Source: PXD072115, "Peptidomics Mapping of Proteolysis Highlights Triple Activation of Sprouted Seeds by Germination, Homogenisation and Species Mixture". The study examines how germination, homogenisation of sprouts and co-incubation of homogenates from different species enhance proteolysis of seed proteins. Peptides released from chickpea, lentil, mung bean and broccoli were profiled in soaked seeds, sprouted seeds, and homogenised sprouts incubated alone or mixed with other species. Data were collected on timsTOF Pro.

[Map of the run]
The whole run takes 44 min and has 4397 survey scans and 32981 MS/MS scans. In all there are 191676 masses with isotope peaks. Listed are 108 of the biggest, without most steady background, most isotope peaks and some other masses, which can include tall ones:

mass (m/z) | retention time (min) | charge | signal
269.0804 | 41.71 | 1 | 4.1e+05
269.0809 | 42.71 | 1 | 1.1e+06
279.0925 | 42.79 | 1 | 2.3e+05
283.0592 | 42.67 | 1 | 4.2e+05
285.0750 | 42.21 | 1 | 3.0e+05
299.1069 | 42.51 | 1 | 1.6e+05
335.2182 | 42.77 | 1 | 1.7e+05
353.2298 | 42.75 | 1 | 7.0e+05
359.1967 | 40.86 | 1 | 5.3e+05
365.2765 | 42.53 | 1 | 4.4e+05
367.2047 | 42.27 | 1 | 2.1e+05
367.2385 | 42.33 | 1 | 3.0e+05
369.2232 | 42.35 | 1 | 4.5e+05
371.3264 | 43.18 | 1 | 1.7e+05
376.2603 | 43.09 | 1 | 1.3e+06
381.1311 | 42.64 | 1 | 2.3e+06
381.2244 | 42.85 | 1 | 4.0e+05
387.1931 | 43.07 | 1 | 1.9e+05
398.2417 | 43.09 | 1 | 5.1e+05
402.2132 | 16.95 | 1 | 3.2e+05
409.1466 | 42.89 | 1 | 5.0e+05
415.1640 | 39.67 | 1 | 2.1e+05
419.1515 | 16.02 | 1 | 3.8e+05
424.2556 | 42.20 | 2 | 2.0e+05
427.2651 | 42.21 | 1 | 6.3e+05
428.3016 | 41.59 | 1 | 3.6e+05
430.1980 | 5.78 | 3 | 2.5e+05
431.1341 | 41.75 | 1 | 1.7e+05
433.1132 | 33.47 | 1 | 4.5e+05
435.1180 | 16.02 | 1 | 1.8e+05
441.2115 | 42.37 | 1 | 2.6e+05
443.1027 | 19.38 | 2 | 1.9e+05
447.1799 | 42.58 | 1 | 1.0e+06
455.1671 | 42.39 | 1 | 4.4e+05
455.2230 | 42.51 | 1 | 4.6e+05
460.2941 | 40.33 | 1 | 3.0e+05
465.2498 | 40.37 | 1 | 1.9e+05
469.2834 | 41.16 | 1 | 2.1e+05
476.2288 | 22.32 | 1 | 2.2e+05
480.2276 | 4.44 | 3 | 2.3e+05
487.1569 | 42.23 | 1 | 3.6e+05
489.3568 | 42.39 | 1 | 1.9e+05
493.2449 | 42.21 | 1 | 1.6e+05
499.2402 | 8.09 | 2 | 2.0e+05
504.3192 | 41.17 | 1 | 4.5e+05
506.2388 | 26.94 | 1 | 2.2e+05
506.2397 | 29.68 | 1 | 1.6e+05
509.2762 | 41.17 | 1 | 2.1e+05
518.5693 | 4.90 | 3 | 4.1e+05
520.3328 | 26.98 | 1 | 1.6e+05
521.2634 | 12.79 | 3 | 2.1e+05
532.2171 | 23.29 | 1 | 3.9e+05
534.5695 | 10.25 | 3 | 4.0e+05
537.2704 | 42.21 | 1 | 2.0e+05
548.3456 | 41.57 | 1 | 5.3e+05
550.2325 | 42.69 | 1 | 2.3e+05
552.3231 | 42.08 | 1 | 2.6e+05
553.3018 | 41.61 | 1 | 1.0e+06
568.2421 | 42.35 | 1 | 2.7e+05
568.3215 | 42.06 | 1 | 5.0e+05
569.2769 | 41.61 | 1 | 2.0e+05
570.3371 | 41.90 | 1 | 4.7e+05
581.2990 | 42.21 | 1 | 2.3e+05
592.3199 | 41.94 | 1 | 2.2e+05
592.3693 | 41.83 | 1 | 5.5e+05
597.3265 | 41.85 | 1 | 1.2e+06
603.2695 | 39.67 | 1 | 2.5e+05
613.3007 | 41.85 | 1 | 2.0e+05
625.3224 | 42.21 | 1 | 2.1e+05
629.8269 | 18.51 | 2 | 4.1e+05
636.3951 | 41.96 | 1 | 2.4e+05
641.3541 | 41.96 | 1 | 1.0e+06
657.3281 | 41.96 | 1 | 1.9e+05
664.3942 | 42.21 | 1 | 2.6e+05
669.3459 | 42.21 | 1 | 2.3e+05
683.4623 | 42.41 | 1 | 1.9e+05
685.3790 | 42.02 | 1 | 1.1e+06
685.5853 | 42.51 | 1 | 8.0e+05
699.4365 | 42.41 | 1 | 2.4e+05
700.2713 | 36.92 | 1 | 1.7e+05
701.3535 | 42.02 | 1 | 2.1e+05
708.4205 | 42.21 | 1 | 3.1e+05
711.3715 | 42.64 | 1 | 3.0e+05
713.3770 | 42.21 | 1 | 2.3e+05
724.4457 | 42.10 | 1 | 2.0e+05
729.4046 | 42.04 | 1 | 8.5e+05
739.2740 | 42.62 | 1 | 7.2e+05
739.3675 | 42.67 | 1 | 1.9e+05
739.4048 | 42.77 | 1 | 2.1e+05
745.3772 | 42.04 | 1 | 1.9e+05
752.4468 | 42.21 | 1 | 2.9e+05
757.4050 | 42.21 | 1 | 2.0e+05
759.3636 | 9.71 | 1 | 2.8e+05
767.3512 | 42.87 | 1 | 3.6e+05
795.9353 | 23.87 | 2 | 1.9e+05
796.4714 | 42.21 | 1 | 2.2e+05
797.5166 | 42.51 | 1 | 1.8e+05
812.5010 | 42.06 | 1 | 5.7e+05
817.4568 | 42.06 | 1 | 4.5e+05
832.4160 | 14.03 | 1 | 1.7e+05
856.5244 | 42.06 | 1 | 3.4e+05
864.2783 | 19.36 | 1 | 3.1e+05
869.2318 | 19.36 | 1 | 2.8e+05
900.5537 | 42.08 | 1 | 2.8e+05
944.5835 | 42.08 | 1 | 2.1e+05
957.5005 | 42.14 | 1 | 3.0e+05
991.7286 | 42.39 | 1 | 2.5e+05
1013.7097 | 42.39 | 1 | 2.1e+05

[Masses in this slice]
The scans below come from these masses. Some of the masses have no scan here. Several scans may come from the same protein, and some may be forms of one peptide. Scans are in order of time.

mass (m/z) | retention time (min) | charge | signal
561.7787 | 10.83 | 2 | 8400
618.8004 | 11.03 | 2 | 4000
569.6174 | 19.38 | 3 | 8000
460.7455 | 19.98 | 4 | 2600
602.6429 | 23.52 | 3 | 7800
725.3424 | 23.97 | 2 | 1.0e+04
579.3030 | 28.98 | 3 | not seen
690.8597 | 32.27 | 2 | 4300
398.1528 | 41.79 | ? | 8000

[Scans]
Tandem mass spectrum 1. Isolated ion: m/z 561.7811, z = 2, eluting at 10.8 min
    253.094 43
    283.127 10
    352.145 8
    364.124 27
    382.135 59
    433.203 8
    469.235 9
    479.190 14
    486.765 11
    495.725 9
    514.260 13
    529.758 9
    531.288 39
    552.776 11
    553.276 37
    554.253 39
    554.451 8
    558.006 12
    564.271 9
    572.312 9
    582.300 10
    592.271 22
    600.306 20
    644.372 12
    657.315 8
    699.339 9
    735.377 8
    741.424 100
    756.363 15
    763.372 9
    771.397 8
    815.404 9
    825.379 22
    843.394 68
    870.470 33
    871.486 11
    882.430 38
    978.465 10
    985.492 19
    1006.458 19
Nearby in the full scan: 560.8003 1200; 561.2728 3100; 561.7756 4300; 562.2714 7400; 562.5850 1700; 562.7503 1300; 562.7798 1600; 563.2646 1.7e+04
Peptide matches:
1. HDEPLPSATR (0.99)
Fragment annotation:
    253.094 43 [b2]
    283.127 10 [unknown]
    352.145 8 [unknown]
    364.124 27 [b3-18]
    382.135 59 [b3]
    433.203 8 [unknown]
    469.235 9 [unknown]
    479.190 14 [b4]
    486.765 11 [unknown]
    495.725 9 [unknown]
    514.260 13 [y5-17]
    529.758 9 [unknown]
    531.288 39 [y5]
    552.776 11 [precursor-18^2]
    553.276 37 [unknown]
    554.253 39 [unknown]
    554.451 8 [unknown]
    558.006 12 [unknown]
    564.271 9 [unknown]
    572.312 9 [unknown]
    582.300 10 [unknown]
    592.271 22 [b5]
    600.306 20 [unknown]
    644.372 12 [y6]
    657.315 8 [unknown]
    699.339 9 [unknown]
    735.377 8 [unknown]
    741.424 100 [y7]
    756.363 15 [unknown]
    763.372 9 [unknown]
    771.397 8 [unknown]
    815.404 9 [unknown]
    825.379 22 [unknown]
    843.394 68 [unknown]
    870.470 33 [y8]
    871.486 11 [unknown]
    882.430 38 [unknown]
    978.465 10 [unknown]
    985.492 19 [y9]
    1006.458 19 [unknown]

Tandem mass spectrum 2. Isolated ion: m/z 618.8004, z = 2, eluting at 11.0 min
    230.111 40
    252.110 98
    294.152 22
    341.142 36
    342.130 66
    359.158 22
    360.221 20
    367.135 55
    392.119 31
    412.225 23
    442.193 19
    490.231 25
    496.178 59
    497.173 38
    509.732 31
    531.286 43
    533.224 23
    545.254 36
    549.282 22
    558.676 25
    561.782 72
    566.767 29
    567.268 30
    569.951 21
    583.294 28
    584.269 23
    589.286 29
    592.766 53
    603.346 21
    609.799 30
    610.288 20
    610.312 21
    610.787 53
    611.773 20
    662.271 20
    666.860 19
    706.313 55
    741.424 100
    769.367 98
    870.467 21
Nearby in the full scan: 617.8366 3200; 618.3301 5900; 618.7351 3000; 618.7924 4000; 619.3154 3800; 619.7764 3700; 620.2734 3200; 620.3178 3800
Relative to scan 1, this peptide measures about 114.04 Da heavier. Shared peaks include scan 1's y5, y7 and y8. Shifted by that mass: that scan's b2 to 367.14 (b3 here), b3 to 496.18 (b4 here), b5 to 706.31 (b6 here).
Peptide matches:
1. NHDEPLPSATR (0.99)
Fragment annotation:
    230.111 40 [unknown]
    252.110 98 [b2]
    294.152 22 [unknown]
    341.142 36 [unknown]
    342.130 66 [int. DEP]
    359.158 22 [unknown]
    360.221 20 [unknown]
    367.135 55 [b3]
    392.119 31 [unknown]
    412.225 23 [unknown]
    442.193 19 [unknown]
    490.231 25 [unknown]
    496.178 59 [b4]
    497.173 38 [unknown]
    509.732 31 [unknown]
    531.286 43 [y5]
    533.224 23 [unknown]
    545.254 36 [unknown]
    549.282 22 [unknown]
    558.676 25 [unknown]
    561.782 72 [y10^2]
    566.767 29 [unknown]
    567.268 30 [unknown]
    569.951 21 [unknown]
    583.294 28 [unknown]
    584.269 23 [unknown]
    589.286 29 [unknown]
    592.766 53 [unknown]
    603.346 21 [unknown]
    609.799 30 [precursor-18^2]
    610.288 20 [precursor-17^2]
    610.312 21 [unknown]
    610.787 53 [unknown]
    611.773 20 [unknown]
    662.271 20 [unknown]
    666.860 19 [unknown]
    706.313 55 [b6]
    741.424 100 [y7]
    769.367 98 [unknown]
    870.467 21 [y8]

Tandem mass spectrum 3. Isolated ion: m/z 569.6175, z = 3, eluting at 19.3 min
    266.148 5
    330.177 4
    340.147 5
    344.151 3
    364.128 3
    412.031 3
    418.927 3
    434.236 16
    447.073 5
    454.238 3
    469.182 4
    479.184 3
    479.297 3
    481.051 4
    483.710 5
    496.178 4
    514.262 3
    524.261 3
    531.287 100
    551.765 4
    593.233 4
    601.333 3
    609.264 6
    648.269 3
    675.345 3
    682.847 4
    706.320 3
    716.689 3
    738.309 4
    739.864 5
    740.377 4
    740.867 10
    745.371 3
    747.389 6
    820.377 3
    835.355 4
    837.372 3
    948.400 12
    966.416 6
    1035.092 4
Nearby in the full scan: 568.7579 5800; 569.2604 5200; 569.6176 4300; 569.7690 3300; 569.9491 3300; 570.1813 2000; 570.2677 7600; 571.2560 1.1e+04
Relative to scan 2, the neutral mass is about 470.24 Da heavier. Recurring here: scan 2's y5. Moved by the same mass: scan 2's b3 to 837.37 (b7 here), b4 to 966.42 (b8 here).
Peptide matches:
1. EVELNHDEPLPSATR (0.90)
Fragment annotation:
    266.148 5 [y5^2]
    330.177 4 [y3-17]
    340.147 5 [b3-18]
    344.151 3 [unknown]
    364.128 3 [unknown]
    412.031 3 [unknown]
    418.927 3 [unknown]
    434.236 16 [y4]
    447.073 5 [unknown]
    454.238 3 [unknown]
    469.182 4 [unknown]
    479.184 3 [unknown]
    479.297 3 [unknown]
    481.051 4 [unknown]
    483.710 5 [b8^2]
    496.178 4 [int. NHDE]
    514.262 3 [y5-17]
    524.261 3 [unknown]
    531.287 100 [y5]
    551.765 4 [unknown]
    593.233 4 [unknown]
    601.333 3 [unknown]
    609.264 6 [unknown]
    648.269 3 [unknown]
    675.345 3 [y12^2]
    682.847 4 [unknown]
    706.320 3 [unknown]
    716.689 3 [unknown]
    738.309 4 [unknown]
    739.864 5 [y13^2]
    740.377 4 [unknown]
    740.867 10 [unknown]
    745.371 3 [unknown]
    747.389 6 [unknown]
    820.377 3 [unknown]
    835.355 4 [unknown]
    837.372 3 [b7]
    948.400 12 [b8-18]
    966.416 6 [b8]
    1035.092 4 [unknown]

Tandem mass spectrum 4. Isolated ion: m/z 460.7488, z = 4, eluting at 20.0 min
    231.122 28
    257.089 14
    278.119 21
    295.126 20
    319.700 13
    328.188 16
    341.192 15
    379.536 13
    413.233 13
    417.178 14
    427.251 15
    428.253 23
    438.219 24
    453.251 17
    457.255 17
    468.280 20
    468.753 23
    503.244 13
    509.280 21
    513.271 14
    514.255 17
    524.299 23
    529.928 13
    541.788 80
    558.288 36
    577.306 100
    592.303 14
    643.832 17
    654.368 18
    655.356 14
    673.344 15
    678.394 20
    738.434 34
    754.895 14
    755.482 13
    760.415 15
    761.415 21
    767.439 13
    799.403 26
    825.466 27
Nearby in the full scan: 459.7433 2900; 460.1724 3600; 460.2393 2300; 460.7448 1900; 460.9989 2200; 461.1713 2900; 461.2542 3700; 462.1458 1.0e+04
Peptide matches:
1. VVIDPYAGAESGRLQHK (0.90)
Fragment annotation:
    231.122 28 [unknown]
    257.089 14 [unknown]
    278.119 21 [unknown]
    295.126 20 [unknown]
    319.700 13 [unknown]
    328.188 16 [unknown]
    341.192 15 [unknown]
    379.536 13 [unknown]
    413.233 13 [y7^2]
    417.178 14 [unknown]
    427.251 15 [b4]
    428.253 23 [unknown]
    438.219 24 [unknown]
    453.251 17 [unknown]
    457.255 17 [unknown]
    468.280 20 [unknown]
    468.753 23 [y8-18^2]
    503.244 13 [unknown]
    509.280 21 [unknown]
    513.271 14 [y9^2]
    514.255 17 [unknown]
    524.299 23 [b5]
    529.928 13 [unknown]
    541.788 80 [y10^2]
    558.288 36 [unknown]
    577.306 100 [y11^2]
    592.303 14 [unknown]
    643.832 17 [unknown]
    654.368 18 [unknown]
    655.356 14 [unknown]
    673.344 15 [unknown]
    678.394 20 [unknown]
    738.434 34 [y6]
    754.895 14 [unknown]
    755.482 13 [unknown]
    760.415 15 [unknown]
    761.415 21 [unknown]
    767.439 13 [unknown]
    799.403 26 [unknown]
    825.466 27 [y7]

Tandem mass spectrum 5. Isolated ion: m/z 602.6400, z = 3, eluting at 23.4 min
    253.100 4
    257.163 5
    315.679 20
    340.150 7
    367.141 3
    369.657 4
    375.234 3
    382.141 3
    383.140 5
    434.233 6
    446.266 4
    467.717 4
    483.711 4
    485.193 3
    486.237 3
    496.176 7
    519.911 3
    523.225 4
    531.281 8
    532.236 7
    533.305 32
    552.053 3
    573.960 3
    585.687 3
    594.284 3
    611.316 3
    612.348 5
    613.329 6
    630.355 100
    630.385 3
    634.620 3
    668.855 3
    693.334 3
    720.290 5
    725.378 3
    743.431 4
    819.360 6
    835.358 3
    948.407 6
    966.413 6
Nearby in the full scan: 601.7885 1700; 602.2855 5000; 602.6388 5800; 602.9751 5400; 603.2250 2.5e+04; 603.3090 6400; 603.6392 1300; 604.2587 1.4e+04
Relative to scan 3, this peptide measures about 99.07 Da heavier. The peaks in common include that scan's b8 and b8^2. Moved by the same mass, divided by the ion's charge: scan 3's y4 to 533.31 (y5 here), y5 to 630.36 (y6 here), y5^2 to 315.68 (y6^2 here).
Peptide matches:
1. EVELNHDEPLPSATRV (0.90)
Fragment annotation:
    253.100 4 [unknown]
    257.163 5 [y2-17]
    315.679 20 [y6^2]
    340.150 7 [b3-18]
    367.141 3 [unknown]
    369.657 4 [unknown]
    375.234 3 [y3]
    382.141 3 [unknown]
    383.140 5 [unknown]
    434.233 6 [unknown]
    446.266 4 [y4]
    467.717 4 [unknown]
    483.711 4 [b8^2]
    485.193 3 [unknown]
    486.237 3 [unknown]
    496.176 7 [int. NHDE]
    519.911 3 [unknown]
    523.225 4 [b9-18^2]
    531.281 8 [unknown]
    532.236 7 [b9^2]
    533.305 32 [y5]
    552.053 3 [unknown]
    573.960 3 [unknown]
    585.687 3 [unknown]
    594.284 3 [unknown]
    611.316 3 [y11^2]
    612.348 5 [y6-18]
    613.329 6 [y6-17]
    630.355 100 [y6]
    630.385 3 [unknown]
    634.620 3 [unknown]
    668.855 3 [unknown]
    693.334 3 [unknown]
    720.290 5 [unknown]
    725.378 3 [unknown]
    743.431 4 [y7]
    819.360 6 [b7-18]
    835.358 3 [unknown]
    948.407 6 [b8-18]
    966.413 6 [b8]

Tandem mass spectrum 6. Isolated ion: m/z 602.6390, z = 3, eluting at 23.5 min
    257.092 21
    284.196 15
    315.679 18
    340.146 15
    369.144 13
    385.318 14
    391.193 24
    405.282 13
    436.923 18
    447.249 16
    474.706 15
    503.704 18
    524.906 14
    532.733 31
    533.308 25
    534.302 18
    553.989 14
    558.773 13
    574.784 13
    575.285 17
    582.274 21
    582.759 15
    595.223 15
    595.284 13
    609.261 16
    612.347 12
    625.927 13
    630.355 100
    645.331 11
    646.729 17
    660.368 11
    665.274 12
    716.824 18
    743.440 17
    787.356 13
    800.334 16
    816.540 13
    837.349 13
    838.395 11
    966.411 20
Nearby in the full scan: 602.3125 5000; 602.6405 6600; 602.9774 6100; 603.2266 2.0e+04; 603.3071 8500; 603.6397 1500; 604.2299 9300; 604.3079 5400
The same precursor as scan 5 and at about the same time. Shared peaks include that scan's b8, y5, y6, y6^2 and y7.
Peptide matches:
1. EVELNHDEPLPSATRV (0.90)
Fragment annotation:
    257.092 21 [unknown]
    284.196 15 [unknown]
    315.679 18 [y6^2]
    340.146 15 [b3-18]
    369.144 13 [unknown]
    385.318 14 [unknown]
    391.193 24 [unknown]
    405.282 13 [unknown]
    436.923 18 [unknown]
    447.249 16 [unknown]
    474.706 15 [b8-18^2]
    503.704 18 [unknown]
    524.906 14 [unknown]
    532.733 31 [unknown]
    533.308 25 [y5]
    534.302 18 [unknown]
    553.989 14 [unknown]
    558.773 13 [unknown]
    574.784 13 [unknown]
    575.285 17 [unknown]
    582.274 21 [unknown]
    582.759 15 [unknown]
    595.223 15 [unknown]
    595.284 13 [unknown]
    609.261 16 [unknown]
    612.347 12 [y6-18]
    625.927 13 [unknown]
    630.355 100 [y6]
    645.331 11 [unknown]
    646.729 17 [unknown]
    660.368 11 [unknown]
    665.274 12 [unknown]
    716.824 18 [unknown]
    743.440 17 [y7]
    787.356 13 [unknown]
    800.334 16 [unknown]
    816.540 13 [unknown]
    837.349 13 [unknown]
    838.395 11 [unknown]
    966.411 20 [b8]

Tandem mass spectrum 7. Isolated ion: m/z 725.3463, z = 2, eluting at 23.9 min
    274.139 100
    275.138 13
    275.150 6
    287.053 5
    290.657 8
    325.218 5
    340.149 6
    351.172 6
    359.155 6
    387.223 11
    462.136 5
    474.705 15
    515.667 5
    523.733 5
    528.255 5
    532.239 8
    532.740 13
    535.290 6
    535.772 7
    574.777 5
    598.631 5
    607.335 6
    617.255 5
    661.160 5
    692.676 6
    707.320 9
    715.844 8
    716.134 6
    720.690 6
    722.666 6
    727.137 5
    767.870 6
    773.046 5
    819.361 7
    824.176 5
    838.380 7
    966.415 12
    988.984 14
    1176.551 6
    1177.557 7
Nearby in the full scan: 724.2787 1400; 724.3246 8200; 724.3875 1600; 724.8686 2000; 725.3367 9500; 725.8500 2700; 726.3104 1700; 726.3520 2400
Compared with scan 6, the neutral mass is about 356.22 Da lighter. The peaks in common include scan 6's b8. Moved by the same mass: that scan's y6 to 274.14 (y3 here), y7 to 387.22 (y4 here).
Peptide matches:
1. EVELNHDEPLPSA (0.85)
Fragment annotation:
    274.139 100 [y3]
    275.138 13 [unknown]
    275.150 6 [unknown]
    287.053 5 [unknown]
    290.657 8 [unknown]
    325.218 5 [unknown]
    340.149 6 [b3-18]
    351.172 6 [unknown]
    359.155 6 [unknown]
    387.223 11 [y4]
    462.136 5 [unknown]
    474.705 15 [b8-18^2]
    515.667 5 [unknown]
    523.733 5 [unknown]
    528.255 5 [unknown]
    532.239 8 [b9^2]
    532.740 13 [unknown]
    535.290 6 [unknown]
    535.772 7 [unknown]
    574.777 5 [unknown]
    598.631 5 [unknown]
    607.335 6 [unknown]
    617.255 5 [unknown]
    661.160 5 [unknown]
    692.676 6 [unknown]
    707.320 9 [unknown]
    715.844 8 [unknown]
    716.134 6 [unknown]
    720.690 6 [unknown]
    722.666 6 [unknown]
    727.137 5 [unknown]
    767.870 6 [unknown]
    773.046 5 [unknown]
    819.361 7 [b7-18]
    824.176 5 [unknown]
    838.380 7 [unknown]
    966.415 12 [b8]
    988.984 14 [unknown]
    1176.551 6 [b10]
    1177.557 7 [b10 isotope]

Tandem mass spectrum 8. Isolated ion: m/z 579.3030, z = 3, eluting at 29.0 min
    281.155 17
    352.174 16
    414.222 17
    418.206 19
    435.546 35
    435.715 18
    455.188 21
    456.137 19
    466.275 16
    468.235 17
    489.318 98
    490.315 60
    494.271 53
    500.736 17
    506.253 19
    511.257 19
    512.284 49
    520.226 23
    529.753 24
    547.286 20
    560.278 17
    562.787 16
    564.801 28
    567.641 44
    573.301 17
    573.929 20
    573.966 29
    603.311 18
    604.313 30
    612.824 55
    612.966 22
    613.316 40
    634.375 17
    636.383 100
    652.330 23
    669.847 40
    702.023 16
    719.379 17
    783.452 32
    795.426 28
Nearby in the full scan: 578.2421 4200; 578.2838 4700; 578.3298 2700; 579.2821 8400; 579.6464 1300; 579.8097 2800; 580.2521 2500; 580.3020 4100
Peptide matches:
1. QAVVNPENTFFSVKR (0.90)
Fragment annotation:
    281.155 17 [unknown]
    352.174 16 [unknown]
    414.222 17 [unknown]
    418.206 19 [unknown]
    435.546 35 [unknown]
    435.715 18 [unknown]
    455.188 21 [int. NPEN]
    456.137 19 [unknown]
    466.275 16 [unknown]
    468.235 17 [unknown]
    489.318 98 [y4]
    490.315 60 [unknown]
    494.271 53 [b5-18]
    500.736 17 [unknown]
    506.253 19 [unknown]
    511.257 19 [unknown]
    512.284 49 [b5]
    520.226 23 [unknown]
    529.753 24 [unknown]
    547.286 20 [unknown]
    560.278 17 [unknown]
    562.787 16 [unknown]
    564.801 28 [unknown]
    567.641 44 [unknown]
    573.301 17 [precursor-18^3]
    573.929 20 [unknown]
    573.966 29 [unknown]
    603.311 18 [unknown]
    604.313 30 [y10-17^2]
    612.824 55 [y10^2]
    612.966 22 [unknown]
    613.316 40 [unknown]
    634.375 17 [unknown]
    636.383 100 [y5]
    652.330 23 [unknown]
    669.847 40 [y11^2]
    702.023 16 [unknown]
    719.379 17 [y12^2]
    783.452 32 [y6]
    795.426 28 [y14-18^2]

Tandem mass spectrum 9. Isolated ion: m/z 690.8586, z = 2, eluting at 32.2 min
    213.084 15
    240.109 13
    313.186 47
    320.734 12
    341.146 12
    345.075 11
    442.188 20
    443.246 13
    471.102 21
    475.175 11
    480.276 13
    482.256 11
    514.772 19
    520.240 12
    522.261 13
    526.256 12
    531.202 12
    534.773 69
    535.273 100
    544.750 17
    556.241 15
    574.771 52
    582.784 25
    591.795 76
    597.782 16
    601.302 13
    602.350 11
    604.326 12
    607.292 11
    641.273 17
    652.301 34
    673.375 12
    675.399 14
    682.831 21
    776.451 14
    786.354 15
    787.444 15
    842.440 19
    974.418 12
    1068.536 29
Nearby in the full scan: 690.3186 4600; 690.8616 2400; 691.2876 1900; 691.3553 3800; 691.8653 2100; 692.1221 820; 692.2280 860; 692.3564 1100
Peptide matches:
1. VVNPENTFFSVK (0.85)
Fragment annotation:
    213.084 15 [unknown]
    240.109 13 [unknown]
    313.186 47 [b3]
    320.734 12 [unknown]
    341.146 12 [int. NPE]
    345.075 11 [unknown]
    442.188 20 [unknown]
    443.246 13 [unknown]
    471.102 21 [unknown]
    475.175 11 [unknown]
    480.276 13 [y4]
    482.256 11 [unknown]
    514.772 19 [unknown]
    520.240 12 [unknown]
    522.261 13 [b5-17]
    526.256 12 [y9-17^2]
    531.202 12 [unknown]
    534.773 69 [y9^2]
    535.273 100 [unknown]
    544.750 17 [unknown]
    556.241 15 [unknown]
    574.771 52 [unknown]
    582.784 25 [y10-18^2]
    591.795 76 [y10^2]
    597.782 16 [unknown]
    601.302 13 [unknown]
    602.350 11 [unknown]
    604.326 12 [unknown]
    607.292 11 [unknown]
    641.273 17 [unknown]
    652.301 34 [unknown]
    673.375 12 [unknown]
    675.399 14 [unknown]
    682.831 21 [unknown]
    776.451 14 [unknown]
    786.354 15 [unknown]
    787.444 15 [unknown]
    842.440 19 [y7]
    974.418 12 [unknown]
    1068.536 29 [y9]

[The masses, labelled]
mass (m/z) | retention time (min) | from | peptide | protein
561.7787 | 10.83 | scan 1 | HDEPLPSATR | Oil body-associated protein 1A (A0A1S2YB75)
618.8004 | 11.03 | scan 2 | NHDEPLPSATR | Oil body-associated protein 1A (A0A1S2YB75)
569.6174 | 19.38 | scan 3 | EVELNHDEPLPSATR | Oil body-associated protein 1A (A0A1S2YB75)
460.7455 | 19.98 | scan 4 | VVIDPYAGAESGRLQHK | 2-hydroxyacyl-CoA lyase (A0A1S2XGX2)
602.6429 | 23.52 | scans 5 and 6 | EVELNHDEPLPSATRV | Oil body-associated protein 1A (A0A1S2YB75)
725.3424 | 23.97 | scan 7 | EVELNHDEPLPSA | Oil body-associated protein 1A (A0A1S2YB75)
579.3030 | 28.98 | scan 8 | QAVVNPENTFFSVKR | HSP70
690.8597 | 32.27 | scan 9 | VVNPENTFFSVK | HSP70
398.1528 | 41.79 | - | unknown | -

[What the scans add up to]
- Scans 1, 2, 3, 5, 6 and 7: 5 peptides of Oil body-associated protein 1A (LOC101500351, A0A1S2YB75). These scans cover residues 222-237 of its 239 residues.
- Scans 8 and 9: 2 peptides of Stromal 70 kDa heat shock-related protein, chloroplastic (HSP70, Q02028, Pisum sativum). These scans cover residues 123-137 of its 706 residues.